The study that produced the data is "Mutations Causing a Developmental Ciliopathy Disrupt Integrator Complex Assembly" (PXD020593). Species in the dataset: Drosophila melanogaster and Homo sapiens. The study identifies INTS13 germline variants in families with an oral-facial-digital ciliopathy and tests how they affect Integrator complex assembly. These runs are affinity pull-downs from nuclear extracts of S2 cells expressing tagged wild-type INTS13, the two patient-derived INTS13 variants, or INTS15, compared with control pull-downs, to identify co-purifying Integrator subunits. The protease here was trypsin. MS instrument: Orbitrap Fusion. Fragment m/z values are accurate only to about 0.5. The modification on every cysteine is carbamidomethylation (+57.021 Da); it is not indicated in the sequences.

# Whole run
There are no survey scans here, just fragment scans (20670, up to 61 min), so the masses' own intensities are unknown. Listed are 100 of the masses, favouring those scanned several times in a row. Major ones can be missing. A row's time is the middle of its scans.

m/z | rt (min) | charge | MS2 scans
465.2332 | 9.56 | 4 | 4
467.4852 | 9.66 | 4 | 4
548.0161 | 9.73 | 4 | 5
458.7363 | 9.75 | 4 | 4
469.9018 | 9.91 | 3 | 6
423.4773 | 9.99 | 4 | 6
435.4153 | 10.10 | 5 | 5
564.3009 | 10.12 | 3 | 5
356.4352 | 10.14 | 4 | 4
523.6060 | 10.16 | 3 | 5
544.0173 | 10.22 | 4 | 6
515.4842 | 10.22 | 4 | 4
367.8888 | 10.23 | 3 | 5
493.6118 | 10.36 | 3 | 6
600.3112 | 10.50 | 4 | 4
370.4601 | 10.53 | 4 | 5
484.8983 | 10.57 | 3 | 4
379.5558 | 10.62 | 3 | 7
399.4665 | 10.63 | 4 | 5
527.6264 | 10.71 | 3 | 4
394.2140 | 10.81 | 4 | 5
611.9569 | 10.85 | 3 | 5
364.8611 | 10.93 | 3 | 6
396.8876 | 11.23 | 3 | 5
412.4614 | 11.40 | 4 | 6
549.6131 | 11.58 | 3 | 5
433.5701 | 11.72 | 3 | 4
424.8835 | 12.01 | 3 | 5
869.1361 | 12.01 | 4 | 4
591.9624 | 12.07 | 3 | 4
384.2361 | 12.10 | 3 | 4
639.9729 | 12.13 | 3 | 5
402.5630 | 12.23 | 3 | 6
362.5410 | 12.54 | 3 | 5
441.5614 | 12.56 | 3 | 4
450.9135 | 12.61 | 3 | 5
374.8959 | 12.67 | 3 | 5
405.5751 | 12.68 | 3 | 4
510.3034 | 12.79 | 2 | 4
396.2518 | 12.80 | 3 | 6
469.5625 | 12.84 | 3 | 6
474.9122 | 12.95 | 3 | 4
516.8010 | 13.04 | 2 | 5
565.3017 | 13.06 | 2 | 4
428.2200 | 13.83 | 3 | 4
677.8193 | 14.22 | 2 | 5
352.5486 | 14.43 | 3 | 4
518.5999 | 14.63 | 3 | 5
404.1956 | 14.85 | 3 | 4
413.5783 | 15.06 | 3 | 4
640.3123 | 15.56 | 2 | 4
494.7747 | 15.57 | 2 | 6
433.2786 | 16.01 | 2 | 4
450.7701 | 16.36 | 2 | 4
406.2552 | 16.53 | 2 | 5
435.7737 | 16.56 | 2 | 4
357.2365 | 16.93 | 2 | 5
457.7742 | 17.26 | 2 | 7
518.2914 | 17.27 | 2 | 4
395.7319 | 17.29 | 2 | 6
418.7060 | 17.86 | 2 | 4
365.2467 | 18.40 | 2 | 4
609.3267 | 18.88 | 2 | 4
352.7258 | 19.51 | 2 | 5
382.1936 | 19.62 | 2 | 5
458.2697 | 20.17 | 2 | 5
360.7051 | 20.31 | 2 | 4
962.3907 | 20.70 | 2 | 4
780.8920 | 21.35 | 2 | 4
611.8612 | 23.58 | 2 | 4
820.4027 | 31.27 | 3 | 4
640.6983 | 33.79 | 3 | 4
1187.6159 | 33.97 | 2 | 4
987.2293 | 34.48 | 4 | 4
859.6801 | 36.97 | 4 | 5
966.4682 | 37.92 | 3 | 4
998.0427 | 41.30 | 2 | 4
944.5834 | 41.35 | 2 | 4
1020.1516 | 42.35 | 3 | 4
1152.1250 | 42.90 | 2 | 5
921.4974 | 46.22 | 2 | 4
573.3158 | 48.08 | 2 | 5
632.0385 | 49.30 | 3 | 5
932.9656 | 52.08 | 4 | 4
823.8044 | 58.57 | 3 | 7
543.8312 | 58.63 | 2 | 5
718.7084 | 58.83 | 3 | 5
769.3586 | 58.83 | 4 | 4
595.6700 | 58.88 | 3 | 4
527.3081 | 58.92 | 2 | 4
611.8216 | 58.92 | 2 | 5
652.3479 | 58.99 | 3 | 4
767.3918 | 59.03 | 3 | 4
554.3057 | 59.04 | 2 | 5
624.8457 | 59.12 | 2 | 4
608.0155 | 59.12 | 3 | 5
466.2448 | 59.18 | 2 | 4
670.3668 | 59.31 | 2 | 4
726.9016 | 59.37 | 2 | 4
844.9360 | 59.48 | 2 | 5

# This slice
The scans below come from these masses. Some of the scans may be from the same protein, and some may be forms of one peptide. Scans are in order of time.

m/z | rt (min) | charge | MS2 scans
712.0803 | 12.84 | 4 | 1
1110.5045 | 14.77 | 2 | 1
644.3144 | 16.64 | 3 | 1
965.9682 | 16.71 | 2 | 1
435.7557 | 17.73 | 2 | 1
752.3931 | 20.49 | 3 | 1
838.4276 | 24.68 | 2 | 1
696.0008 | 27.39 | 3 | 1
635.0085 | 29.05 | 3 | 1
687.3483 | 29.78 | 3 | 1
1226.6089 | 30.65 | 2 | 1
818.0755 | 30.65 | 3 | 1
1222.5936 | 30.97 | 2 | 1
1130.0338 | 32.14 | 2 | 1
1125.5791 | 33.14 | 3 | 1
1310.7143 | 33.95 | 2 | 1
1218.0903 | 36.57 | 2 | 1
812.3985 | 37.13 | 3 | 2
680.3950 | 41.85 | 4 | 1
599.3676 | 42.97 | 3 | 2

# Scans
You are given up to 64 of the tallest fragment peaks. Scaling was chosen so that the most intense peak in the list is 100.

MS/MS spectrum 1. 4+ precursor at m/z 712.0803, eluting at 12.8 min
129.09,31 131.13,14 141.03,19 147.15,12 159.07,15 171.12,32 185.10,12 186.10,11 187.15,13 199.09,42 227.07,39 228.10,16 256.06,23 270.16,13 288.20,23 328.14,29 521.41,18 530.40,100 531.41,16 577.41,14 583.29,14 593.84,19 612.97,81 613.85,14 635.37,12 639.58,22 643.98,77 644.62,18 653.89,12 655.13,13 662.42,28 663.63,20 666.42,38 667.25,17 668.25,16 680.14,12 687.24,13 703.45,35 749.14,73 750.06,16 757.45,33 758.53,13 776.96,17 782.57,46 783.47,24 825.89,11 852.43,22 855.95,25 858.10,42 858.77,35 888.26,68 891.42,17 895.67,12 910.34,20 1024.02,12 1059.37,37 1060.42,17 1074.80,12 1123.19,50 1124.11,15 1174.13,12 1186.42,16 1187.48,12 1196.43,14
Peptide: ASDPETPTSVARDENTDPATEKQEEK
Confidence: 99%
Source protein: Proteasomal ubiquitin receptor ADRM1 homolog (Rpn13, Q7K2G1)
Assignments:
129.09,31[y_1-H2O+] 131.13,14[a_2+] 141.03,19[b_2-H2O+] 147.15,12[y_1+] 159.07,15[b_2+] 171.12,32[n/a] 185.10,12[n/a] 186.10,11[n/a] 187.15,13[n/a] 199.09,42[n/a] 227.07,39[n/a] 228.10,16[n/a] 256.06,23[b_3-H2O+] 270.16,13[n/a] 288.20,23[n/a] 328.14,29[n/a] 521.41,18[n/a] 530.40,100[y_9++] 531.41,16[n/a] 577.41,14[n/a] 583.29,14[b_6-H2O+] 593.84,19[n/a] 612.97,81[n/a] 613.85,14[n/a] 635.37,12[n/a] 639.58,22[n/a] 643.98,77[n/a] 644.62,18[n/a] 653.89,12[n/a] 655.13,13[n/a] 662.42,28[n/a] 663.63,20[n/a] 666.42,38[n/a] 667.25,17[n/a] 668.25,16[n/a] 680.14,12[n/a] 687.24,13[n/a] 703.45,35[n/a] 749.14,73[y_20+++] 750.06,16[n/a] 757.45,33[n/a] 758.53,13[n/a] 776.96,17[b_15-H2O++ or y_21-H2O+++] 782.57,46[n/a] 783.47,24[n/a] 825.89,11[y_22+++] 852.43,22[n/a] 855.95,25[n/a] 858.10,42[y_23+++] 858.77,35[n/a] 888.26,68[n/a] 891.42,17[y_7+] 895.67,12[y_15++] 910.34,20[n/a] 1024.02,12[y_18++] 1059.37,37[y_9+] 1060.42,17[y_9+ M+1] 1074.80,12[y_19++] 1123.19,50[y_20++] 1124.11,15[n/a] 1174.13,12[n/a] 1186.42,16[n/a] 1187.48,12[n/a] 1196.43,14[n/a]

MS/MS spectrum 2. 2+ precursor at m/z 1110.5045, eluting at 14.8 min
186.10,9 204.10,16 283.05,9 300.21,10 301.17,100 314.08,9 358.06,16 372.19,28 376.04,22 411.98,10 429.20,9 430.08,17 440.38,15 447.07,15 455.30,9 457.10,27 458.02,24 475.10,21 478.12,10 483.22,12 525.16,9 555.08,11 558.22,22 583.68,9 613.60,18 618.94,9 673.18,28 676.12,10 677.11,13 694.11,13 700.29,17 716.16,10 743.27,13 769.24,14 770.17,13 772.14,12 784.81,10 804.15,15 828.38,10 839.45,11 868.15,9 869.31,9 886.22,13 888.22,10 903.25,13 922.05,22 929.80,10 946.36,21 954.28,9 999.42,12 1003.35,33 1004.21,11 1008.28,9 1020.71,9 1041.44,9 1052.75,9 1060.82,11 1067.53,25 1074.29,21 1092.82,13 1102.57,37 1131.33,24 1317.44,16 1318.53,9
Peptide: SSSNVNSQVGEGAGSSVDADAPGK
Confidence: 99%
Source protein: a variant or close relative of Proteasomal ubiquitin receptor ADRM1 homolog (Rpn13, Q7K2G1)
Assignments:
186.10,9[y_2-H2O+] 204.10,16[y_2+] 283.05,9[y_3-H2O+] 300.21,10[n/a] 301.17,100[y_3+] 314.08,9[n/a] 358.06,16[b_4-H2O+] 372.19,28[y_4+] 376.04,22[b_4+] 411.98,10[n/a] 429.20,9[n/a] 430.08,17[n/a] 440.38,15[n/a] 447.07,15[a_5+] 455.30,9[n/a] 457.10,27[b_5-H2O+] 458.02,24[n/a] 475.10,21[b_5+] 478.12,10[n/a] 483.22,12[n/a] 525.16,9[n/a] 555.08,11[n/a] 558.22,22[y_6+] 583.68,9[n/a] 613.60,18[n/a] 618.94,9[n/a] 673.18,28[y_7+] 676.12,10[b_7+] 677.11,13[n/a] 694.11,13[n/a] 700.29,17[n/a] 716.16,10[n/a] 743.27,13[n/a] 769.24,14[n/a] 770.17,13[n/a] 772.14,12[y_8+] 784.81,10[n/a] 804.15,15[b_8+] 828.38,10[n/a] 839.45,11[n/a] 868.15,9[n/a] 869.31,9[n/a] 886.22,13[b_9-NH3+] 888.22,10[n/a] 903.25,13[b_9+] 922.05,22[n/a] 929.80,10[n/a] 946.36,21[y_10+] 954.28,9[n/a] 999.42,12[n/a] 1003.35,33[y_11+] 1004.21,11[y_11+ M+1] 1008.28,9[n/a] 1020.71,9[n/a] 1041.44,9[n/a] 1052.75,9[n/a] 1060.82,11[n/a] 1067.53,25[n/a] 1074.29,21[y_12+] 1092.82,13[n/a] 1102.57,37[n/a] 1131.33,24[y_13+] 1317.44,16[y_15+] 1318.53,9[y_15+ M+1]

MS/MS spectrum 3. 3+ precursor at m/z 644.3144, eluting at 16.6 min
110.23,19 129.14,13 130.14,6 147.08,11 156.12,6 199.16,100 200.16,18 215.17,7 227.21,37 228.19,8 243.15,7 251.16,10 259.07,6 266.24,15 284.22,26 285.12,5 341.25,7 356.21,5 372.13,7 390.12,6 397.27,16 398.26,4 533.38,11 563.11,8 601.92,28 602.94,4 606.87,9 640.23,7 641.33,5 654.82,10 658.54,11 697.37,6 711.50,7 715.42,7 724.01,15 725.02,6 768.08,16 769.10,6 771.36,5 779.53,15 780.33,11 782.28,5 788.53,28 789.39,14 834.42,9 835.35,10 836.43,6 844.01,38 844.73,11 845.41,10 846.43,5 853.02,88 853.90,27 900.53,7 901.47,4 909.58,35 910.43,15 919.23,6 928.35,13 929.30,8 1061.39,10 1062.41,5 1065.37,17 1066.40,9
Peptide: LLEEMIHHCAANDIHK
Confidence: 99%
Source protein: Replication factor C subunit 2 (RfC4, P53034)
Assignments:
110.23,19[immonium H] 129.14,13[y_1-H2O+] 130.14,6[n/a] 147.08,11[y_1+] 156.12,6[n/a] 199.16,100[a_2+] 200.16,18[n/a] 215.17,7[n/a] 227.21,37[b_2+] 228.19,8[n/a] 243.15,7[n/a] 251.16,10[n/a] 259.07,6[n/a] 266.24,15[y_2-H2O+] 284.22,26[y_2+] 285.12,5[n/a] 341.25,7[n/a] 356.21,5[b_3+] 372.13,7[n/a] 390.12,6[n/a] 397.27,16[y_3+] 398.26,4[y_3+ M+1] 533.38,11[y_9++] 563.11,8[n/a] 601.92,28[y_10++] 602.94,4[n/a] 606.87,9[y_15+++] 640.23,7[n/a] 641.33,5[n/a] 654.82,10[n/a] 658.54,11[y_11++] 697.37,6[y_6+] 711.50,7[n/a] 715.42,7[n/a] 724.01,15[y_12++] 725.02,6[n/a] 768.08,16[b_13++] 769.10,6[n/a] 771.36,5[n/a] 779.53,15[y_13-H2O++] 780.33,11[n/a] 782.28,5[n/a] 788.53,28[y_13++] 789.39,14[n/a] 834.42,9[n/a] 835.35,10[n/a] 836.43,6[n/a] 844.01,38[y_14-H2O++] 844.73,11[n/a] 845.41,10[n/a] 846.43,5[n/a] 853.02,88[y_14++] 853.90,27[n/a] 900.53,7[y_15-H2O++] 901.47,4[n/a] 909.58,35[y_15++] 910.43,15[n/a] 919.23,6[n/a] 928.35,13[y_8+] 929.30,8[y_8+ M+1] 1061.39,10[n/a] 1062.41,5[n/a] 1065.37,17[y_9+] 1066.40,9[y_9+ M+1]

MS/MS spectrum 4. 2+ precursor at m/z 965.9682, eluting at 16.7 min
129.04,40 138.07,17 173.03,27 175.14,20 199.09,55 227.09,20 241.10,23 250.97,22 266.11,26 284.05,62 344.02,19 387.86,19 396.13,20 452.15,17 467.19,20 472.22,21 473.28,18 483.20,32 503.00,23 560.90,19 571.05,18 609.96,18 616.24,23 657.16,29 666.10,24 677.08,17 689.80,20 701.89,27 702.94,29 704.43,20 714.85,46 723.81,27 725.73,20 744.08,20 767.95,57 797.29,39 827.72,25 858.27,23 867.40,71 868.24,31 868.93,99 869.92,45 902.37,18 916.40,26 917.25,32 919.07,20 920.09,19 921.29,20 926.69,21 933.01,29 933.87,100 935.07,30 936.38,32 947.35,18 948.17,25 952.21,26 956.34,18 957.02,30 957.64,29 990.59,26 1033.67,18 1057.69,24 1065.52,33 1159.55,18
Same neutral mass as scan 3, at another charge and at about the same time. Shared peaks include scan 3's b_2+, b_13++, y_2+, y_9+ and y_12++.
Peptide: LLEEMIHHCAANDIHK
Confidence: 90%
Source protein: Replication factor C subunit 2 (RfC4, P53034)
Assignments:
129.04,40[y_1-H2O+] 138.07,17[n/a] 173.03,27[n/a] 175.14,20[n/a] 199.09,55[a_2+] 227.09,20[b_2+] 241.10,23[n/a] 250.97,22[n/a] 266.11,26[y_2-H2O+] 284.05,62[y_2+] 344.02,19[n/a] 387.86,19[n/a] 396.13,20[n/a] 452.15,17[n/a] 467.19,20[b_4-H2O+] 472.22,21[n/a] 473.28,18[n/a] 483.20,32[n/a] 503.00,23[n/a] 560.90,19[n/a] 571.05,18[n/a] 609.96,18[n/a] 616.24,23[b_5+] 657.16,29[n/a] 666.10,24[n/a] 677.08,17[n/a] 689.80,20[n/a] 701.89,27[n/a] 702.94,29[n/a] 704.43,20[n/a] 714.85,46[n/a] 723.81,27[y_12++] 725.73,20[n/a] 744.08,20[n/a] 767.95,57[b_13++] 797.29,39[n/a] 827.72,25[n/a] 858.27,23[n/a] 867.40,71[n/a] 868.24,31[n/a] 868.93,99[n/a] 869.92,45[n/a] 902.37,18[n/a] 916.40,26[n/a] 917.25,32[n/a] 919.07,20[n/a] 920.09,19[n/a] 921.29,20[n/a] 926.69,21[n/a] 933.01,29[n/a] 933.87,100[n/a] 935.07,30[n/a] 936.38,32[n/a] 947.35,18[n/a] 948.17,25[n/a] 952.21,26[n/a] 956.34,18[n/a] 957.02,30[parent-H2O++] 957.64,29[n/a] 990.59,26[n/a] 1033.67,18[n/a] 1057.69,24[n/a] 1065.52,33[y_9+] 1159.55,18[n/a]

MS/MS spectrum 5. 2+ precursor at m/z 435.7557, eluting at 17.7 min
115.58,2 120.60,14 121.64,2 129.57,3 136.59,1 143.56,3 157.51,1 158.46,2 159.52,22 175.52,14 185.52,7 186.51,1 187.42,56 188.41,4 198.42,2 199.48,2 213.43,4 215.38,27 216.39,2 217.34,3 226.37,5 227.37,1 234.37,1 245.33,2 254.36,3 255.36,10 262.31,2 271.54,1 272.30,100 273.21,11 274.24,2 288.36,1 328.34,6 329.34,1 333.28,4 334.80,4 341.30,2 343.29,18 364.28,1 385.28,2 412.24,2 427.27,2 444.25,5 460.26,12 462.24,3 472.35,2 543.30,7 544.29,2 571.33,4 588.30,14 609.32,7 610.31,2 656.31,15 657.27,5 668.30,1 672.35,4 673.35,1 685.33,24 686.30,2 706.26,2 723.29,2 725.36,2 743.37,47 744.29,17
Peptide: TLLVGDPR
Confidence: 80%
Other candidates: something else - 20%
Assignments:
115.58,2[n/a] 120.60,14[n/a] 121.64,2[n/a] 129.57,3[n/a] 136.59,1[n/a] 143.56,3[n/a] 157.51,1[n/a] 158.46,2[n/a] 159.52,22[n/a] 175.52,14[y_1+] 185.52,7[n/a] 186.51,1[n/a] 187.42,56[a_2+] 188.41,4[n/a] 198.42,2[n/a] 199.48,2[n/a] 213.43,4[n/a] 215.38,27[b_2+] 216.39,2[n/a] 217.34,3[n/a] 226.37,5[n/a] 227.37,1[n/a] 234.37,1[n/a] 245.33,2[n/a] 254.36,3[y_2-H2O+] 255.36,10[y_2-NH3+] 262.31,2[n/a] 271.54,1[n/a] 272.30,100[y_2+] 273.21,11[n/a] 274.24,2[n/a] 288.36,1[n/a] 328.34,6[b_3+] 329.34,1[n/a] 333.28,4[n/a] 334.80,4[n/a] 341.30,2[n/a] 343.29,18[n/a] 364.28,1[n/a] 385.28,2[n/a] 412.24,2[n/a] 427.27,2[n/a] 444.25,5[y_4+] 460.26,12[n/a] 462.24,3[n/a] 472.35,2[n/a] 543.30,7[y_5+] 544.29,2[y_5+ M+1] 571.33,4[n/a] 588.30,14[n/a] 609.32,7[n/a] 610.31,2[n/a] 656.31,15[y_6+] 657.27,5[y_6+ M+1] 668.30,1[n/a] 672.35,4[n/a] 673.35,1[n/a] 685.33,24[n/a] 686.30,2[n/a] 706.26,2[n/a] 723.29,2[n/a] 725.36,2[n/a] 743.37,47[n/a] 744.29,17[n/a]

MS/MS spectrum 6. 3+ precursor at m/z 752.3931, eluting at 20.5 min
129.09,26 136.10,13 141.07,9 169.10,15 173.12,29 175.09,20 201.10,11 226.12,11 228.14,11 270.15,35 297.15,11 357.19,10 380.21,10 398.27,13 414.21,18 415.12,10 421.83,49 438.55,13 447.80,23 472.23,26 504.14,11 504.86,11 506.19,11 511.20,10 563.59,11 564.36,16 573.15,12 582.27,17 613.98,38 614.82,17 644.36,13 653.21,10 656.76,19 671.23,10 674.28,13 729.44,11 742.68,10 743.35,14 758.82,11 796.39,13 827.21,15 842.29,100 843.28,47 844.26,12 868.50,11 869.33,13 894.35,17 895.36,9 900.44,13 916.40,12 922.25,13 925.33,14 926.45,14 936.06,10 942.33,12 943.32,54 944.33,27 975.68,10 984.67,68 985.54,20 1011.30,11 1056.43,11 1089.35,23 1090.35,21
Peptide: SSLPAGATLAAGTTITPATSSSHR
Confidence: 90%
Source protein: Simjang, isoform E (simj, M9PF79)
Assignments:
129.09,26[n/a] 136.10,13[n/a] 141.07,9[n/a] 169.10,15[n/a] 173.12,29[n/a] 175.09,20[y_1+ or b_2+] 201.10,11[n/a] 226.12,11[n/a] 228.14,11[n/a] 270.15,35[b_3-H2O+] 297.15,11[n/a] 357.19,10[n/a] 380.21,10[n/a] 398.27,13[n/a] 414.21,18[n/a] 415.12,10[n/a] 421.83,49[y_8++] 438.55,13[n/a] 447.80,23[n/a] 472.23,26[n/a] 504.14,11[n/a] 504.86,11[n/a] 506.19,11[n/a] 511.20,10[n/a] 563.59,11[n/a] 564.36,16[n/a] 573.15,12[y_5+] 582.27,17[n/a] 613.98,38[n/a] 614.82,17[n/a] 644.36,13[n/a] 653.21,10[n/a] 656.76,19[b_15++ or y_21+++] 671.23,10[n/a] 674.28,13[y_6+] 729.44,11[y_15++] 742.68,10[n/a] 743.35,14[n/a] 758.82,11[n/a] 796.39,13[n/a] 827.21,15[n/a] 842.29,100[y_8+] 843.28,47[y_8+ M+1] 844.26,12[n/a] 868.50,11[n/a] 869.33,13[b_10+] 894.35,17[n/a] 895.36,9[n/a] 900.44,13[y_19++] 916.40,12[n/a] 922.25,13[n/a] 925.33,14[n/a] 926.45,14[n/a] 936.06,10[y_20++] 942.33,12[n/a] 943.32,54[y_9+] 944.33,27[y_9+ M+1] 975.68,10[n/a] 984.67,68[y_21++] 985.54,20[n/a] 1011.30,11[n/a] 1056.43,11[y_10+] 1089.35,23[n/a] 1090.35,21[n/a]

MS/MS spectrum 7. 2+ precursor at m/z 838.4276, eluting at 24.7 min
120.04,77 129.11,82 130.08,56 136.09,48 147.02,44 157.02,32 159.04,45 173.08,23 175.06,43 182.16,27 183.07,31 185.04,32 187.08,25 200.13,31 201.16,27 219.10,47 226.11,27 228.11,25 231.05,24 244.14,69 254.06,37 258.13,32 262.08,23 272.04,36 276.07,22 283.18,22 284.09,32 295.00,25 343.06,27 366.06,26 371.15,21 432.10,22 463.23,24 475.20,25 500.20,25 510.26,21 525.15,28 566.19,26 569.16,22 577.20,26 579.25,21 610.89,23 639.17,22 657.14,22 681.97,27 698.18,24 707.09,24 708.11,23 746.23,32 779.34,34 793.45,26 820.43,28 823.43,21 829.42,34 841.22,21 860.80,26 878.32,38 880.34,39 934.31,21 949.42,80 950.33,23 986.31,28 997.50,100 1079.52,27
Peptide: AISLDNIAVEEASTSR
Confidence: 99%
Source protein: Ribonuclease H2 subunit B (Dmel\CG11164, Q9VYA4)
Assignments:
120.04,77[n/a] 129.11,82[n/a] 130.08,56[n/a] 136.09,48[n/a] 147.02,44[n/a] 157.02,32[a_2+] 159.04,45[n/a] 173.08,23[n/a] 175.06,43[y_1+] 182.16,27[n/a] 183.07,31[n/a] 185.04,32[b_2+] 187.08,25[n/a] 200.13,31[n/a] 201.16,27[n/a] 219.10,47[n/a] 226.11,27[n/a] 228.11,25[n/a] 231.05,24[n/a] 244.14,69[a_3+] 254.06,37[b_3-H2O+] 258.13,32[n/a] 262.08,23[y_2+] 272.04,36[b_3+] 276.07,22[n/a] 283.18,22[n/a] 284.09,32[n/a] 295.00,25[n/a] 343.06,27[n/a] 366.06,26[n/a] 371.15,21[n/a] 432.10,22[n/a] 463.23,24[n/a] 475.20,25[y_9++] 500.20,25[b_5+] 510.26,21[n/a] 525.15,28[n/a] 566.19,26[n/a] 569.16,22[n/a] 577.20,26[n/a] 579.25,21[n/a] 610.89,23[n/a] 639.17,22[n/a] 657.14,22[n/a] 681.97,27[n/a] 698.18,24[n/a] 707.09,24[n/a] 708.11,23[n/a] 746.23,32[y_14++] 779.34,34[y_7+] 793.45,26[n/a] 820.43,28[n/a] 823.43,21[n/a] 829.42,34[parent-H2O++] 841.22,21[n/a] 860.80,26[n/a] 878.32,38[y_8+] 880.34,39[n/a] 934.31,21[n/a] 949.42,80[y_9+] 950.33,23[y_9+ M+1] 986.31,28[n/a] 997.50,100[n/a] 1079.52,27[n/a]

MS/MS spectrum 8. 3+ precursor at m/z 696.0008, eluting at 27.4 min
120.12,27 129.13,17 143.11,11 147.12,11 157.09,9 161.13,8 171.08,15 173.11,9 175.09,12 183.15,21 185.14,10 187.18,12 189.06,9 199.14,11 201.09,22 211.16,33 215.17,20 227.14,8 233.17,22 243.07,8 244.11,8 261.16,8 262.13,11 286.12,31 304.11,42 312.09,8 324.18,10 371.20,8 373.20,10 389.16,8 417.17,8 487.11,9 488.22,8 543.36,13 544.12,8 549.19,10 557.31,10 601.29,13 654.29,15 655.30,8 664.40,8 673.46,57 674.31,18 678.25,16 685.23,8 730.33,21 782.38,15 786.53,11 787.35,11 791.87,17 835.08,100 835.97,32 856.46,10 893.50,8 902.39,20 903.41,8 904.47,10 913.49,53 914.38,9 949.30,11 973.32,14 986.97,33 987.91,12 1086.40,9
Peptide: IFNEIREDDFEEFVQR
Confidence: 99%
Source protein: Protein diaphanous (dia, P48608)
Assignments:
120.12,27[immonium F] 129.13,17[n/a] 143.11,11[n/a] 147.12,11[n/a] 157.09,9[y_1-H2O+] 161.13,8[n/a] 171.08,15[n/a] 173.11,9[n/a] 175.09,12[y_1+] 183.15,21[n/a] 185.14,10[n/a] 187.18,12[n/a] 189.06,9[n/a] 199.14,11[n/a] 201.09,22[n/a] 211.16,33[n/a] 215.17,20[n/a] 227.14,8[n/a] 233.17,22[a_2+] 243.07,8[b_2-H2O+] 244.11,8[n/a] 261.16,8[b_2+] 262.13,11[n/a] 286.12,31[y_2-NH3+] 304.11,42[n/a] 312.09,8[n/a] 324.18,10[n/a] 371.20,8[n/a] 373.20,10[n/a] 389.16,8[n/a] 417.17,8[n/a] 487.11,9[n/a] 488.22,8[n/a] 543.36,13[n/a] 544.12,8[n/a] 549.19,10[y_4+] 557.31,10[n/a] 601.29,13[n/a] 654.29,15[n/a] 655.30,8[n/a] 664.40,8[n/a] 673.46,57[n/a] 674.31,18[n/a] 678.25,16[y_5+] 685.23,8[n/a] 730.33,21[n/a] 782.38,15[n/a] 786.53,11[n/a] 787.35,11[n/a] 791.87,17[y_12++] 835.08,100[n/a] 835.97,32[n/a] 856.46,10[y_13++] 893.50,8[n/a] 902.39,20[b_7+] 903.41,8[b_7+ M+1] 904.47,10[n/a] 913.49,53[y_14++] 914.38,9[n/a] 949.30,11[n/a] 973.32,14[n/a] 986.97,33[y_15++] 987.91,12[n/a] 1086.40,9[n/a]

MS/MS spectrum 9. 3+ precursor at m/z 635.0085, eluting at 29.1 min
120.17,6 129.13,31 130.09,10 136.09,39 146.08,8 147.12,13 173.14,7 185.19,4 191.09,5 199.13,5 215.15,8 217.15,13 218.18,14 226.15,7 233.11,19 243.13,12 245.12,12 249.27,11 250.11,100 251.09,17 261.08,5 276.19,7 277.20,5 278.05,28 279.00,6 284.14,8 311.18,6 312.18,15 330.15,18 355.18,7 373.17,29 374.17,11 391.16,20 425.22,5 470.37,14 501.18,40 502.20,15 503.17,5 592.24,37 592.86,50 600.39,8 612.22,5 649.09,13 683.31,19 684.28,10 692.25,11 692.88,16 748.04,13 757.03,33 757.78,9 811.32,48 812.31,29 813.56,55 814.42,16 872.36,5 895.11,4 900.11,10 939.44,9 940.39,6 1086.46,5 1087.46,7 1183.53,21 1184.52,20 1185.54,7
Peptide: NYLESLPFKPNVPWAK
Confidence: 99%
Source protein: Mitogen-activated protein kinase ERK-A (rl, P40417)
Assignments:
120.17,6[n/a] 129.13,31[y_1-H2O+] 130.09,10[n/a] 136.09,39[immonium Y] 146.08,8[n/a] 147.12,13[y_1+] 173.14,7[n/a] 185.19,4[n/a] 191.09,5[n/a] 199.13,5[n/a] 215.15,8[n/a] 217.15,13[n/a] 218.18,14[y_2+] 226.15,7[n/a] 233.11,19[n/a] 243.13,12[n/a] 245.12,12[n/a] 249.27,11[n/a] 250.11,100[a_2+] 251.09,17[n/a] 261.08,5[n/a] 276.19,7[n/a] 277.20,5[n/a] 278.05,28[b_2+] 279.00,6[n/a] 284.14,8[n/a] 311.18,6[n/a] 312.18,15[n/a] 330.15,18[n/a] 355.18,7[n/a] 373.17,29[b_3-H2O+] 374.17,11[b_3-H2O+ M+1] 391.16,20[b_3+] 425.22,5[n/a] 470.37,14[y_8++] 501.18,40[y_4+] 502.20,15[n/a] 503.17,5[n/a] 592.24,37[y_10++] 592.86,50[n/a] 600.39,8[y_5+] 612.22,5[n/a] 649.09,13[y_11++] 683.31,19[y_12-H2O++] 684.28,10[n/a] 692.25,11[y_12++ or a_6+] 692.88,16[n/a] 748.04,13[y_13-H2O++] 757.03,33[y_13++] 757.78,9[n/a] 811.32,48[y_7+] 812.31,29[y_7+ M+1] 813.56,55[y_14++] 814.42,16[n/a] 872.36,5[n/a] 895.11,4[y_15++] 900.11,10[n/a] 939.44,9[y_8+] 940.39,6[y_8+ M+1] 1086.46,5[y_9+] 1087.46,7[n/a] 1183.53,21[y_10+] 1184.52,20[y_10+ M+1] 1185.54,7[n/a]

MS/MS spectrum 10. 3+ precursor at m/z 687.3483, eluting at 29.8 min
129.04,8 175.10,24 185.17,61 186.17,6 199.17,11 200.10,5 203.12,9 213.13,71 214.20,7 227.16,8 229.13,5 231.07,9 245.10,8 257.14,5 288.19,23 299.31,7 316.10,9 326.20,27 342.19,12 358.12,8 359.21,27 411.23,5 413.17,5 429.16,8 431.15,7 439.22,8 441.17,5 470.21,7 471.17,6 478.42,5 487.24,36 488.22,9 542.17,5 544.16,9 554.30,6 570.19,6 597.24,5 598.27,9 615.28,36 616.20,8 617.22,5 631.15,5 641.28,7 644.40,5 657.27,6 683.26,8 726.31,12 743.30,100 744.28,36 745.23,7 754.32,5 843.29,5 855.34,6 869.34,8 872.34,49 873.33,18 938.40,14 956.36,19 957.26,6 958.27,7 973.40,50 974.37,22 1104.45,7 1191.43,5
Peptide: IVILDEADSMTEGAQQALR
Confidence: 99%
Source protein: Replication factor C subunit 2 (RfC4, P53034)
Assignments:
129.04,8[n/a] 175.10,24[y_1+] 185.17,61[a_2+] 186.17,6[n/a] 199.17,11[n/a] 200.10,5[n/a] 203.12,9[n/a] 213.13,71[b_2+] 214.20,7[n/a] 227.16,8[n/a] 229.13,5[n/a] 231.07,9[n/a] 245.10,8[n/a] 257.14,5[n/a] 288.19,23[y_2+] 299.31,7[n/a] 316.10,9[n/a] 326.20,27[b_3+] 342.19,12[y_3-NH3+ or b_6++] 358.12,8[n/a] 359.21,27[y_3+] 411.23,5[a_4+] 413.17,5[n/a] 429.16,8[n/a] 431.15,7[n/a] 439.22,8[b_4+] 441.17,5[n/a] 470.21,7[n/a] 471.17,6[n/a] 478.42,5[n/a] 487.24,36[y_4+] 488.22,9[y_4+ M+1] 542.17,5[n/a] 544.16,9[b_10++ or y_10-NH3++] 554.30,6[b_5+] 570.19,6[n/a] 597.24,5[y_5-H2O+] 598.27,9[y_5-NH3+] 615.28,36[y_5+] 616.20,8[y_5+ M+1] 617.22,5[n/a] 631.15,5[n/a] 641.28,7[n/a] 644.40,5[n/a] 657.27,6[n/a] 683.26,8[b_6+] 726.31,12[y_7-NH3+] 743.30,100[y_7+] 744.28,36[y_7+ M+1] 745.23,7[n/a] 754.32,5[n/a] 843.29,5[n/a] 855.34,6[y_8-NH3+] 869.34,8[b_8+] 872.34,49[y_8+] 873.33,18[y_8+ M+1] 938.40,14[b_9-H2O+] 956.36,19[b_9+] 957.26,6[b_9+ M+1] 958.27,7[n/a] 973.40,50[y_9+] 974.37,22[y_9+ M+1] 1104.45,7[y_10+] 1191.43,5[y_11+]

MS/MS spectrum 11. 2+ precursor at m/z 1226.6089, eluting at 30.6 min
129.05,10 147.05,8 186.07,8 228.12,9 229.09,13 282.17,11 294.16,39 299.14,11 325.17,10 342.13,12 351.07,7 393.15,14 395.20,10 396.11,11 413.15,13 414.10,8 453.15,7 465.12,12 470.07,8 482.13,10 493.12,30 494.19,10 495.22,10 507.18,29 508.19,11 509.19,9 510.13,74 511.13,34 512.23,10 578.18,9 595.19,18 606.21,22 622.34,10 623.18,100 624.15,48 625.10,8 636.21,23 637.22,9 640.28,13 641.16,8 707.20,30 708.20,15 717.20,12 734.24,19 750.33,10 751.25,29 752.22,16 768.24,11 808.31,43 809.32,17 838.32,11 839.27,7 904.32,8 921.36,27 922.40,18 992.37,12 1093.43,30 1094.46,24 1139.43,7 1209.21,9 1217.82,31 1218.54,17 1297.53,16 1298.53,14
Peptide: QGLNNLQSTAQGFGDITAENVFK
Confidence: 99%
Source protein: Replication factor C subunit 2 (RfC4, P53034)
Assignments:
129.05,10[y_1-H2O+] 147.05,8[y_1+] 186.07,8[b_2+] 228.12,9[n/a] 229.09,13[n/a] 282.17,11[b_3-NH3+] 294.16,39[y_2+] 299.14,11[b_3+] 325.17,10[n/a] 342.13,12[n/a] 351.07,7[n/a] 393.15,14[y_3+] 395.20,10[n/a] 396.11,11[b_4-NH3+] 413.15,13[b_4+] 414.10,8[n/a] 453.15,7[n/a] 465.12,12[n/a] 470.07,8[n/a] 482.13,10[n/a] 493.12,30[n/a] 494.19,10[n/a] 495.22,10[n/a] 507.18,29[y_4+] 508.19,11[y_4+ M+1] 509.19,9[n/a] 510.13,74[b_5-NH3+] 511.13,34[b_5-NH3+ M+1] 512.23,10[n/a] 578.18,9[n/a] 595.19,18[n/a] 606.21,22[n/a] 622.34,10[n/a] 623.18,100[b_6-NH3+] 624.15,48[b_6-NH3+ M+1] 625.10,8[n/a] 636.21,23[y_5+] 637.22,9[y_5+ M+1] 640.28,13[b_6+] 641.16,8[n/a] 707.20,30[y_6+] 708.20,15[y_6+ M+1] 717.20,12[n/a] 734.24,19[n/a] 750.33,10[b_7-H2O+] 751.25,29[b_7-NH3+] 752.22,16[b_7-NH3+ M+1] 768.24,11[b_7+] 808.31,43[y_7+] 809.32,17[y_7+ M+1] 838.32,11[b_8-NH3+] 839.27,7[b_8-NH3+ M+1] 904.32,8[y_8-NH3+] 921.36,27[y_8+] 922.40,18[y_8+ M+1] 992.37,12[n/a] 1093.43,30[y_10+] 1094.46,24[y_10+ M+1] 1139.43,7[n/a] 1209.21,9[n/a] 1217.82,31[parent-H2O++] 1218.54,17[n/a] 1297.53,16[y_12+] 1298.53,14[y_12+ M+1]

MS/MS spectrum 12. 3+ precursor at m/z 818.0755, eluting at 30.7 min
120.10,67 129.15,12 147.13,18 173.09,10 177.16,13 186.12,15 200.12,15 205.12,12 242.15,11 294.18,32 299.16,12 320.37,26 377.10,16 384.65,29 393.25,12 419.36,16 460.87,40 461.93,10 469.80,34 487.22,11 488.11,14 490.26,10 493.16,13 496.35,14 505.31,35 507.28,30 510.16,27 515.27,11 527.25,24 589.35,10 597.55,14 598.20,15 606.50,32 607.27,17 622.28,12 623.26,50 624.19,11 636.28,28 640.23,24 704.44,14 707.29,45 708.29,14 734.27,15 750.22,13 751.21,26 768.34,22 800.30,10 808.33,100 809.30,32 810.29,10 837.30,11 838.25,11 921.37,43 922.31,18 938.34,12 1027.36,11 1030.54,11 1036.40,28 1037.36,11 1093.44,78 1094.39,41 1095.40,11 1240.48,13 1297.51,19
Same neutral mass as scan 11, at another charge and at about the same time. Shared peaks include scan 11's y_3+, y_4+, y_5+, y_6+, y_7+, y_8+, y_10+ and y_12+.
Peptide: QGLNNLQSTAQGFGDITAENVFK
Confidence: 99%
Source protein: Replication factor C subunit 2 (RfC4, P53034)
Assignments:
120.10,67[immonium F] 129.15,12[n/a] 147.13,18[y_1+] 173.09,10[n/a] 177.16,13[n/a] 186.12,15[b_2+] 200.12,15[n/a] 205.12,12[n/a] 242.15,11[n/a] 294.18,32[y_2+] 299.16,12[b_3+] 320.37,26[n/a] 377.10,16[n/a] 384.65,29[n/a] 393.25,12[y_3+] 419.36,16[n/a] 460.87,40[n/a] 461.93,10[n/a] 469.80,34[n/a] 487.22,11[n/a] 488.11,14[n/a] 490.26,10[y_4-NH3+] 493.16,13[n/a] 496.35,14[n/a] 505.31,35[n/a] 507.28,30[y_4+] 510.16,27[b_5-NH3+] 515.27,11[n/a] 527.25,24[b_5+] 589.35,10[n/a] 597.55,14[n/a] 598.20,15[n/a] 606.50,32[b_12++] 607.27,17[n/a] 622.28,12[b_6-H2O+] 623.26,50[b_6-NH3+] 624.19,11[b_6-NH3+ M+1] 636.28,28[y_5+] 640.23,24[b_6+] 704.44,14[y_13-H2O++] 707.29,45[y_6+] 708.29,14[y_6+ M+1] 734.27,15[n/a] 750.22,13[b_7-H2O+] 751.21,26[b_7-NH3+] 768.34,22[b_7+] 800.30,10[n/a] 808.33,100[y_7+] 809.30,32[y_7+ M+1] 810.29,10[n/a] 837.30,11[b_8-H2O+] 838.25,11[n/a] 921.37,43[y_8+] 922.31,18[y_8+ M+1] 938.34,12[b_9-H2O+] 1027.36,11[b_10+] 1030.54,11[b_20++] 1036.40,28[y_9+] 1037.36,11[y_9+ M+1] 1093.44,78[y_10+] 1094.39,41[y_10+ M+1] 1095.40,11[n/a] 1240.48,13[y_11+] 1297.51,19[y_12+]

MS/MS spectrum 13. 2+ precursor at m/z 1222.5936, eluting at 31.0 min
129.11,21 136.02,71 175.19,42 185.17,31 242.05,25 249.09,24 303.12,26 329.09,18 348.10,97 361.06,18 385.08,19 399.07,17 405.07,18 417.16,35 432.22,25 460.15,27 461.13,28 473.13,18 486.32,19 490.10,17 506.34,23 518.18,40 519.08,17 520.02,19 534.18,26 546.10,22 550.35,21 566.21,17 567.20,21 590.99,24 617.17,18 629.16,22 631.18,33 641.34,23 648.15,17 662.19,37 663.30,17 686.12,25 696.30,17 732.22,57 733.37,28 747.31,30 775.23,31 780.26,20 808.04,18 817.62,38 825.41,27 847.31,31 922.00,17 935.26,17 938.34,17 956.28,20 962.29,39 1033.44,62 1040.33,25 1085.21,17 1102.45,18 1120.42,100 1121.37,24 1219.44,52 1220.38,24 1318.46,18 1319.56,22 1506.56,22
Peptide: LAYIGEGAYGMVVSADDTLTNQR
Confidence: 99%
Source protein: Mitogen-activated protein kinase ERK-A (rl, P40417)
Assignments:
129.11,21[n/a] 136.02,71[immonium Y] 175.19,42[y_1+] 185.17,31[b_2+] 242.05,25[n/a] 249.09,24[n/a] 303.12,26[y_2+] 329.09,18[n/a] 348.10,97[b_3+] 361.06,18[n/a] 385.08,19[n/a] 399.07,17[y_3-H2O+] 405.07,18[n/a] 417.16,35[y_3+] 432.22,25[n/a] 460.15,27[n/a] 461.13,28[b_4+] 473.13,18[n/a] 486.32,19[n/a] 490.10,17[a_5+] 506.34,23[n/a] 518.18,40[y_4+ or b_5+] 519.08,17[n/a] 520.02,19[n/a] 534.18,26[n/a] 546.10,22[n/a] 550.35,21[n/a] 566.21,17[n/a] 567.20,21[n/a] 590.99,24[n/a] 617.17,18[n/a] 629.16,22[b_6-H2O+] 631.18,33[y_5+] 641.34,23[n/a] 648.15,17[n/a] 662.19,37[n/a] 663.30,17[n/a] 686.12,25[b_7-H2O+] 696.30,17[n/a] 732.22,57[y_6+] 733.37,28[y_6+ M+1] 747.31,30[a_8+] 775.23,31[b_8+] 780.26,20[n/a] 808.04,18[n/a] 817.62,38[n/a] 825.41,27[n/a] 847.31,31[y_7+] 922.00,17[n/a] 935.26,17[n/a] 938.34,17[b_9+] 956.28,20[n/a] 962.29,39[y_8+] 1033.44,62[y_9+] 1040.33,25[n/a] 1085.21,17[n/a] 1102.45,18[y_10-H2O+] 1120.42,100[y_10+] 1121.37,24[y_10+ M+1] 1219.44,52[y_11+] 1220.38,24[y_11+ M+1] 1318.46,18[y_12+] 1319.56,22[n/a] 1506.56,22[y_14+]

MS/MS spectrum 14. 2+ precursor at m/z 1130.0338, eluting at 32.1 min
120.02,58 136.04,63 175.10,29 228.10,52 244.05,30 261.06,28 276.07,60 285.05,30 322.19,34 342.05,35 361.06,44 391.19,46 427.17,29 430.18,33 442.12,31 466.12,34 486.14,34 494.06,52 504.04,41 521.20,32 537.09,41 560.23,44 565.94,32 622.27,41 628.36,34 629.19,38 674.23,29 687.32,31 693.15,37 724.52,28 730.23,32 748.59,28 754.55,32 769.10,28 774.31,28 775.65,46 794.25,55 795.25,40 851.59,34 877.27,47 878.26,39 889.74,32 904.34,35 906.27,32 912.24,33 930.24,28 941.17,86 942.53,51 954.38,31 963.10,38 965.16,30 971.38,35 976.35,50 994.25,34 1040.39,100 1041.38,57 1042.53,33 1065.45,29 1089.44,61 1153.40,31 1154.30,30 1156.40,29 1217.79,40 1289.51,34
Peptide: LNYTEDGLEAIVFTAQGDM[Oxidation]R
Confidence: 99%
Source protein: Replication factor C subunit 2 (RfC4, P53034)
Assignments:
120.02,58[immonium F] 136.04,63[immonium Y] 175.10,29[y_1+] 228.10,52[b_2+] 244.05,30[n/a] 261.06,28[n/a] 276.07,60[n/a] 285.05,30[n/a] 322.19,34[y_2+] 342.05,35[n/a] 361.06,44[n/a] 391.19,46[b_3+] 427.17,29[n/a] 430.18,33[n/a] 442.12,31[n/a] 466.12,34[n/a] 486.14,34[n/a] 494.06,52[y_4+] 504.04,41[n/a] 521.20,32[n/a] 537.09,41[n/a] 560.23,44[n/a] 565.94,32[n/a] 622.27,41[y_5+] 628.36,34[n/a] 629.19,38[n/a] 674.23,29[n/a] 687.32,31[n/a] 693.15,37[y_6+] 724.52,28[n/a] 730.23,32[n/a] 748.59,28[n/a] 754.55,32[n/a] 769.10,28[n/a] 774.31,28[n/a] 775.65,46[n/a] 794.25,55[y_7+] 795.25,40[n/a] 851.59,34[n/a] 877.27,47[n/a] 878.26,39[n/a] 889.74,32[n/a] 904.34,35[n/a] 906.27,32[b_8+] 912.24,33[n/a] 930.24,28[n/a] 941.17,86[y_8+] 942.53,51[n/a] 954.38,31[n/a] 963.10,38[n/a] 965.16,30[n/a] 971.38,35[n/a] 976.35,50[n/a] 994.25,34[n/a] 1040.39,100[y_9+] 1041.38,57[y_9+ M+1] 1042.53,33[n/a] 1065.45,29[n/a] 1089.44,61[n/a] 1153.40,31[y_10+] 1154.30,30[n/a] 1156.40,29[n/a] 1217.79,40[n/a] 1289.51,34[n/a]

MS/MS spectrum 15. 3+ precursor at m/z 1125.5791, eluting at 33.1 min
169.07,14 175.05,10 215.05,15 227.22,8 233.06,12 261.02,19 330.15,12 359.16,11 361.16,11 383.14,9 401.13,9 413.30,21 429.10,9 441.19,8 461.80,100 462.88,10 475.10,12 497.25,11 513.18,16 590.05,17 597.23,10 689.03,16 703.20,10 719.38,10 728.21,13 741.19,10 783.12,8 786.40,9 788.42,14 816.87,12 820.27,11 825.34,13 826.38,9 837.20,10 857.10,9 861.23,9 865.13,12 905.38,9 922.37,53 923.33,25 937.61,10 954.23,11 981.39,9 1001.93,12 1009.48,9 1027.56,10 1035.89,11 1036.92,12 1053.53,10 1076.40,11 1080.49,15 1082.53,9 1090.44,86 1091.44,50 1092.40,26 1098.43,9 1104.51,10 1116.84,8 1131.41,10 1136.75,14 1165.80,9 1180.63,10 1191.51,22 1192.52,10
Peptide: MEVDDVVDLSLGSGRDPALTITPAPPPAALSNR
Confidence: 99%
Source protein: Simjang, isoform E (simj, M9PF79)
Assignments:
169.07,14[n/a] 175.05,10[y_1+] 215.05,15[n/a] 227.22,8[n/a] 233.06,12[a_2+] 261.02,19[b_2+] 330.15,12[n/a] 359.16,11[n/a] 361.16,11[n/a] 383.14,9[n/a] 401.13,9[n/a] 413.30,21[y_8++] 429.10,9[n/a] 441.19,8[n/a] 461.80,100[y_9++] 462.88,10[n/a] 475.10,12[b_4+] 497.25,11[y_10++] 513.18,16[n/a] 590.05,17[b_5+] 597.23,10[n/a] 689.03,16[n/a] 703.20,10[n/a] 719.38,10[n/a] 728.21,13[y_7+] 741.19,10[n/a] 783.12,8[n/a] 786.40,9[n/a] 788.42,14[n/a] 816.87,12[n/a] 820.27,11[n/a] 825.34,13[y_8+] 826.38,9[n/a] 837.20,10[n/a] 857.10,9[n/a] 861.23,9[n/a] 865.13,12[n/a] 905.38,9[y_9-NH3+] 922.37,53[y_9+] 923.33,25[y_9+ M+1] 937.61,10[n/a] 954.23,11[n/a] 981.39,9[n/a] 1001.93,12[n/a] 1009.48,9[n/a] 1027.56,10[n/a] 1035.89,11[b_20++] 1036.92,12[n/a] 1053.53,10[n/a] 1076.40,11[n/a] 1080.49,15[y_22++] 1082.53,9[n/a] 1090.44,86[y_11+] 1091.44,50[y_11+ M+1] 1092.40,26[n/a] 1098.43,9[n/a] 1104.51,10[n/a] 1116.84,8[n/a] 1131.41,10[n/a] 1136.75,14[y_23++] 1165.80,9[n/a] 1180.63,10[n/a] 1191.51,22[y_12+] 1192.52,10[y_12+ M+1]

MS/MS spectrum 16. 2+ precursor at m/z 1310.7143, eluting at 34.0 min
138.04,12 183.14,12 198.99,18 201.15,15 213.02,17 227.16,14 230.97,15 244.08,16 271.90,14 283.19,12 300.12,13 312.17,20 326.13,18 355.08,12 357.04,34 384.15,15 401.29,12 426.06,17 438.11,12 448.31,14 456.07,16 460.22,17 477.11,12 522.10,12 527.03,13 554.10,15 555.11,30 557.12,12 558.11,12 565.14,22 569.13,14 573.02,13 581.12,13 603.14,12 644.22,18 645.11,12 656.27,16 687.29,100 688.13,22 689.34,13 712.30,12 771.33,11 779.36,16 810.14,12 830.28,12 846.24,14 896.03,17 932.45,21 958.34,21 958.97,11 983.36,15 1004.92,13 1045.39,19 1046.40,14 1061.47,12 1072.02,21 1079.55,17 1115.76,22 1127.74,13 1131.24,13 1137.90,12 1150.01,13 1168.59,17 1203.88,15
Peptide: ENLVVTPTSVSPNNPLSAIPAALTSK
Confidence: 90%
Source protein: Simjang, isoform E (simj, M9PF79)
Assignments:
138.04,12[n/a] 183.14,12[n/a] 198.99,18[n/a] 201.15,15[n/a] 213.02,17[n/a] 227.16,14[n/a] 230.97,15[n/a] 244.08,16[b_2+] 271.90,14[n/a] 283.19,12[n/a] 300.12,13[n/a] 312.17,20[n/a] 326.13,18[n/a] 355.08,12[n/a] 357.04,34[b_3+] 384.15,15[n/a] 401.29,12[n/a] 426.06,17[n/a] 438.11,12[b_4-H2O+] 448.31,14[y_4+] 456.07,16[b_4+] 460.22,17[n/a] 477.11,12[n/a] 522.10,12[n/a] 527.03,13[n/a] 554.10,15[n/a] 555.11,30[b_5+] 557.12,12[n/a] 558.11,12[n/a] 565.14,22[n/a] 569.13,14[n/a] 573.02,13[n/a] 581.12,13[n/a] 603.14,12[n/a] 644.22,18[n/a] 645.11,12[n/a] 656.27,16[b_6+] 687.29,100[y_7+] 688.13,22[y_7+ M+1] 689.34,13[n/a] 712.30,12[n/a] 771.33,11[n/a] 779.36,16[n/a] 810.14,12[n/a] 830.28,12[n/a] 846.24,14[n/a] 896.03,17[n/a] 932.45,21[n/a] 958.34,21[y_10+] 958.97,11[n/a] 983.36,15[n/a] 1004.92,13[n/a] 1045.39,19[n/a] 1046.40,14[n/a] 1061.47,12[n/a] 1072.02,21[n/a] 1079.55,17[n/a] 1115.76,22[n/a] 1127.74,13[n/a] 1131.24,13[n/a] 1137.90,12[n/a] 1150.01,13[n/a] 1168.59,17[y_12+] 1203.88,15[n/a]

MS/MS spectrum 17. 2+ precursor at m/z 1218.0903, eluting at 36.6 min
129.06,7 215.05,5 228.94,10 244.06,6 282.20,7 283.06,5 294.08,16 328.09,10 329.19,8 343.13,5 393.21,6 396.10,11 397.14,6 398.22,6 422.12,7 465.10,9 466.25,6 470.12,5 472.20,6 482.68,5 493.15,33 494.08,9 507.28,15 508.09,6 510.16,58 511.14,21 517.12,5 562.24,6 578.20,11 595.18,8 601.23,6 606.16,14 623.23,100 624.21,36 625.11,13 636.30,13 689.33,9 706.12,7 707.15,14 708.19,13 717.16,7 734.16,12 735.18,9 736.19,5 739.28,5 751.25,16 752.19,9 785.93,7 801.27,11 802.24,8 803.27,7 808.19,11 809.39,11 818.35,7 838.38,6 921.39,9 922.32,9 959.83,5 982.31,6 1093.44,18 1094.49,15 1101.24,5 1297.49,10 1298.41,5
Compared with scan 11, the neutral mass is about 17.04 Da lighter. Recurring here: that scan's y_2+, y_3+, y_4+, y_5+, y_6+, y_7+, y_10+ and y_12+. Shifted by that mass: scan 11's b_3+ to 282.20, b_4+ to 396.10, b_6+ to 623.23, b_7+ to 751.25.
Peptide: [Gln->pyro-Glu]-QGLNNLQSTAQGFGDITAENVFK
Confidence: 99%
Source protein: Replication factor C subunit 2 (RfC4, P53034)
Assignments:
129.06,7[y_1-H2O+] 215.05,5[n/a] 228.94,10[n/a] 244.06,6[n/a] 282.20,7[b_3+] 283.06,5[n/a] 294.08,16[y_2+] 328.09,10[n/a] 329.19,8[n/a] 343.13,5[n/a] 393.21,6[y_3+] 396.10,11[b_4+] 397.14,6[n/a] 398.22,6[n/a] 422.12,7[n/a] 465.10,9[n/a] 466.25,6[n/a] 470.12,5[n/a] 472.20,6[n/a] 482.68,5[n/a] 493.15,33[b_5-NH3+] 494.08,9[b_5-NH3+ M+1] 507.28,15[y_4+] 508.09,6[y_4+ M+1] 510.16,58[b_5+] 511.14,21[b_5+ M+1] 517.12,5[n/a] 562.24,6[n/a] 578.20,11[n/a] 595.18,8[a_6+] 601.23,6[n/a] 606.16,14[b_6-NH3+] 623.23,100[b_6+] 624.21,36[b_6+ M+1] 625.11,13[n/a] 636.30,13[y_5+] 689.33,9[y_6-H2O+] 706.12,7[n/a] 707.15,14[y_6+] 708.19,13[n/a] 717.16,7[n/a] 734.16,12[b_7-NH3+] 735.18,9[n/a] 736.19,5[n/a] 739.28,5[n/a] 751.25,16[b_7+] 752.19,9[b_7+ M+1] 785.93,7[n/a] 801.27,11[n/a] 802.24,8[n/a] 803.27,7[n/a] 808.19,11[y_7+] 809.39,11[n/a] 818.35,7[n/a] 838.38,6[b_8+] 921.39,9[y_8+ or b_9-H2O+] 922.32,9[n/a] 959.83,5[n/a] 982.31,6[a_10+] 1093.44,18[y_10+] 1094.49,15[y_10+ M+1] 1101.24,5[n/a] 1297.49,10[y_12+] 1298.41,5[y_12+ M+1]

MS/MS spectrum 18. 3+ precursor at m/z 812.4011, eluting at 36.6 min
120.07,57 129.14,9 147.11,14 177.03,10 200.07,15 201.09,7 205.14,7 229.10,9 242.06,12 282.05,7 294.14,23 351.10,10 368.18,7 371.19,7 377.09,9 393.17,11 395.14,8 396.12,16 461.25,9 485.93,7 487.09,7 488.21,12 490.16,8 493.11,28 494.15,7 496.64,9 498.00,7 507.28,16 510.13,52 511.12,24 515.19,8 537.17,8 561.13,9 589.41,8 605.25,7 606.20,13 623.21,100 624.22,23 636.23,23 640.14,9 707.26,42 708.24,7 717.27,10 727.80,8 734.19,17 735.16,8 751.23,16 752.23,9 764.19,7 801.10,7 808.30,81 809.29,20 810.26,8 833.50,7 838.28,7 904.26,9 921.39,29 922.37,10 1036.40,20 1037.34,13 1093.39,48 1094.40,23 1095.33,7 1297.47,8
Same neutral mass as scan 17, in a different charge state and at about the same time. Shared peaks include that scan's y_2+, y_3+, y_4+, y_5+, y_6+, y_7+, y_10+ and y_12+.
Peptide: [Gln->pyro-Glu]-QGLNNLQSTAQGFGDITAENVFK
Confidence: 99%
Source protein: Replication factor C subunit 2 (RfC4, P53034)
Assignments:
120.07,57[immonium F] 129.14,9[n/a] 147.11,14[y_1+] 177.03,10[n/a] 200.07,15[n/a] 201.09,7[n/a] 205.14,7[n/a] 229.10,9[n/a] 242.06,12[n/a] 282.05,7[b_3+] 294.14,23[y_2+] 351.10,10[n/a] 368.18,7[a_4+] 371.19,7[n/a] 377.09,9[n/a] 393.17,11[y_3+] 395.14,8[n/a] 396.12,16[b_4+] 461.25,9[n/a] 485.93,7[n/a] 487.09,7[n/a] 488.21,12[n/a] 490.16,8[y_4-NH3+] 493.11,28[b_5-NH3+] 494.15,7[b_5-NH3+ M+1] 496.64,9[n/a] 498.00,7[n/a] 507.28,16[y_4+] 510.13,52[b_5+] 511.12,24[b_5+ M+1] 515.19,8[n/a] 537.17,8[n/a] 561.13,9[n/a] 589.41,8[b_12-H2O++] 605.25,7[b_6-H2O+] 606.20,13[b_6-NH3+] 623.21,100[b_6+] 624.22,23[b_6+ M+1] 636.23,23[y_5+] 640.14,9[n/a] 707.26,42[y_6+] 708.24,7[y_6+ M+1] 717.27,10[n/a] 727.80,8[n/a] 734.19,17[b_7-NH3+] 735.16,8[b_7-NH3+ M+1] 751.23,16[b_7+] 752.23,9[b_7+ M+1] 764.19,7[n/a] 801.10,7[n/a] 808.30,81[y_7+] 809.29,20[y_7+ M+1] 810.26,8[n/a] 833.50,7[n/a] 838.28,7[b_8+] 904.26,9[n/a] 921.39,29[y_8+] 922.37,10[n/a] 1036.40,20[y_9+] 1037.34,13[y_9+ M+1] 1093.39,48[y_10+] 1094.40,23[y_10+ M+1] 1095.33,7[n/a] 1297.47,8[y_12+]

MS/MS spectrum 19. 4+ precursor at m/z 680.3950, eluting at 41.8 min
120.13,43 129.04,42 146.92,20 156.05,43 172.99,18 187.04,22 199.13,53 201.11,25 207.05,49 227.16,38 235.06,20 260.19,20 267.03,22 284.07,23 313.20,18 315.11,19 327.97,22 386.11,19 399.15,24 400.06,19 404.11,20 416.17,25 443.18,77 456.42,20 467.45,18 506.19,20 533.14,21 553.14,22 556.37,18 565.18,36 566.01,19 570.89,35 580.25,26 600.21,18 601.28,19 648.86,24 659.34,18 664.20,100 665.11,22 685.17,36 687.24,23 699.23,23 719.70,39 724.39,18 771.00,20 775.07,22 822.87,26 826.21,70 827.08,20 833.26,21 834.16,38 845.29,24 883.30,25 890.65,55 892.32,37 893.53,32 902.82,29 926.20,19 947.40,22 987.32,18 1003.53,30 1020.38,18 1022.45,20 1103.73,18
Peptide: IIDGINSLLQLTALLAKLCIAAEKH
Confidence: 99%
Source protein: Replication factor C subunit 2 (RfC4, P53034)
Assignments:
120.13,43[n/a] 129.04,42[n/a] 146.92,20[n/a] 156.05,43[y_1+] 172.99,18[n/a] 187.04,22[n/a] 199.13,53[a_2+] 201.11,25[n/a] 207.05,49[y_3++] 227.16,38[b_2+] 235.06,20[n/a] 260.19,20[n/a] 267.03,22[y_2-NH3+] 284.07,23[y_2+] 313.20,18[n/a] 315.11,19[n/a] 327.97,22[n/a] 386.11,19[n/a] 399.15,24[b_4+] 400.06,19[n/a] 404.11,20[n/a] 416.17,25[n/a] 443.18,77[n/a] 456.42,20[y_12+++] 467.45,18[n/a] 506.19,20[n/a] 533.14,21[n/a] 553.14,22[n/a] 556.37,18[n/a] 565.18,36[n/a] 566.01,19[n/a] 570.89,35[y_10++] 580.25,26[n/a] 600.21,18[n/a] 601.28,19[n/a] 648.86,24[n/a] 659.34,18[n/a] 664.20,100[n/a] 665.11,22[n/a] 685.17,36[n/a] 687.24,23[n/a] 699.23,23[n/a] 719.70,39[y_13++] 724.39,18[b_14-H2O++] 771.00,20[n/a] 775.07,22[n/a] 822.87,26[n/a] 826.21,70[n/a] 827.08,20[n/a] 833.26,21[n/a] 834.16,38[n/a] 845.29,24[n/a] 883.30,25[n/a] 890.65,55[y_16++] 892.32,37[n/a] 893.53,32[n/a] 902.82,29[n/a] 926.20,19[n/a] 947.40,22[y_17++] 987.32,18[n/a] 1003.53,30[y_18++] 1020.38,18[n/a] 1022.45,20[n/a] 1103.73,18[n/a]

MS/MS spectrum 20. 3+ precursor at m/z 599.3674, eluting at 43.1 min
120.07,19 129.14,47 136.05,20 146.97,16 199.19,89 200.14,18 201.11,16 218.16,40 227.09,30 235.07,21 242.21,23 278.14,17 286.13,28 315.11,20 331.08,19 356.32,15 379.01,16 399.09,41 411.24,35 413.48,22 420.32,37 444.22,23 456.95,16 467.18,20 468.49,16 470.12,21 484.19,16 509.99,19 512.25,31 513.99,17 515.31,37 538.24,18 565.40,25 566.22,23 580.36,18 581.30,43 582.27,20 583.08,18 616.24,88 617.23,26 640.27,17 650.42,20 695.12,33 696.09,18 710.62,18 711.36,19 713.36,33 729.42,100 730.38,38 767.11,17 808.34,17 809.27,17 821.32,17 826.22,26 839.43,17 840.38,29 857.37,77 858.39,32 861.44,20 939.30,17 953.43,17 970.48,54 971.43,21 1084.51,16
Peptide: IIDGINSLLQLTALLAK
Confidence: 99%
Source protein: Replication factor C subunit 2 (RfC4, P53034)
Assignments:
120.07,19[n/a] 129.14,47[y_1-H2O+] 136.05,20[n/a] 146.97,16[y_1+] 199.19,89[a_2+] 200.14,18[n/a] 201.11,16[n/a] 218.16,40[y_2+] 227.09,30[b_2+] 235.07,21[n/a] 242.21,23[n/a] 278.14,17[n/a] 286.13,28[n/a] 315.11,20[n/a] 331.08,19[y_3+] 356.32,15[n/a] 379.01,16[n/a] 399.09,41[b_4+] 411.24,35[n/a] 413.48,22[n/a] 420.32,37[n/a] 444.22,23[y_4+] 456.95,16[n/a] 467.18,20[n/a] 468.49,16[n/a] 470.12,21[b_9++] 484.19,16[a_5+] 509.99,19[n/a] 512.25,31[b_5+] 513.99,17[n/a] 515.31,37[y_5+] 538.24,18[n/a] 565.40,25[n/a] 566.22,23[n/a] 580.36,18[n/a] 581.30,43[n/a] 582.27,20[n/a] 583.08,18[n/a] 616.24,88[y_6+] 617.23,26[y_6+ M+1] 640.27,17[n/a] 650.42,20[n/a] 695.12,33[n/a] 696.09,18[n/a] 710.62,18[n/a] 711.36,19[y_7-H2O+] 713.36,33[b_7+] 729.42,100[y_7+] 730.38,38[y_7+ M+1] 767.11,17[n/a] 808.34,17[b_8-H2O+] 809.27,17[n/a] 821.32,17[n/a] 826.22,26[b_8+] 839.43,17[n/a] 840.38,29[n/a] 857.37,77[y_8+] 858.39,32[y_8+ M+1] 861.44,20[n/a] 939.30,17[b_9+] 953.43,17[n/a] 970.48,54[y_9+] 971.43,21[y_9+ M+1] 1084.51,16[n/a]

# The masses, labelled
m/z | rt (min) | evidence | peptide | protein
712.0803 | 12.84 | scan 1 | ASDPETPTSVARDENTDPATEKQEEK | Rpn13
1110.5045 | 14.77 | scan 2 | SSSNVNSQVGEGAGSSVDADAPGK | a variant or close relative of Rpn13
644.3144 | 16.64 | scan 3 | LLEEMIHHCAANDIHK | RfC4
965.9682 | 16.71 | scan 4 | LLEEMIHHCAANDIHK | RfC4
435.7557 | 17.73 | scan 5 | TLLVGDPR (uncertain) | -
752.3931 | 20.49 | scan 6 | SSLPAGATLAAGTTITPATSSSHR | simj
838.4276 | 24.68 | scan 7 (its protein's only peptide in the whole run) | AISLDNIAVEEASTSR | Ribonuclease H2 subunit B (Q9VYA4) (rests on one peptide)
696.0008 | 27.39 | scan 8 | IFNEIREDDFEEFVQR | dia
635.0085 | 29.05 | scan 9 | NYLESLPFKPNVPWAK | rl
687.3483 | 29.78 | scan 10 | IVILDEADSMTEGAQQALR | RfC4
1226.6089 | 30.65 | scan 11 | QGLNNLQSTAQGFGDITAENVFK | RfC4
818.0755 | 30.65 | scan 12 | QGLNNLQSTAQGFGDITAENVFK | RfC4
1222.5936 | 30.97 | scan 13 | LAYIGEGAYGMVVSADDTLTNQR | rl
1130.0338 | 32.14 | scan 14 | LNYTEDGLEAIVFTAQGDM[Oxidation]R | RfC4
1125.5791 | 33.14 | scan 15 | MEVDDVVDLSLGSGRDPALTITPAPPPAALSNR | simj
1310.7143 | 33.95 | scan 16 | ENLVVTPTSVSPNNPLSAIPAALTSK | simj
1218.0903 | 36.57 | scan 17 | [Gln->pyro-Glu]-QGLNNLQSTAQGFGDITAENVFK | RfC4
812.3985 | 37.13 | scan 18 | [Gln->pyro-Glu]-QGLNNLQSTAQGFGDITAENVFK | RfC4
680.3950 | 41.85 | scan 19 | IIDGINSLLQLTALLAKLCIAAEKH | RfC4
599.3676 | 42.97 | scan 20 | IIDGINSLLQLTALLAK | RfC4

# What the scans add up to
- Scans 1 and 2: 2 peptides of Proteasomal ubiquitin receptor ADRM1 homolog (Rpn13, Q7K2G1) or of its close relatives.
- Scans 3, 4, 10, 11, 12, 14, 17, 18, 19 and 20: 6 peptides of Replication factor C subunit 2 (RfC4, P53034). These scans cover residues 117-135, 191-233, 242-257 and 307-331 of its 331 residues.
- Scans 6, 15 and 16: 3 peptides of Simjang, isoform E (simj, M9PF79). These scans cover residues 4-36, 222-247 and 323-346 of its 937 residues.
- Scans 9 and 13: 2 peptides of Mitogen-activated protein kinase ERK-A (rl, P40417). These scans cover residues 41-63 and 275-290 of its 376 residues.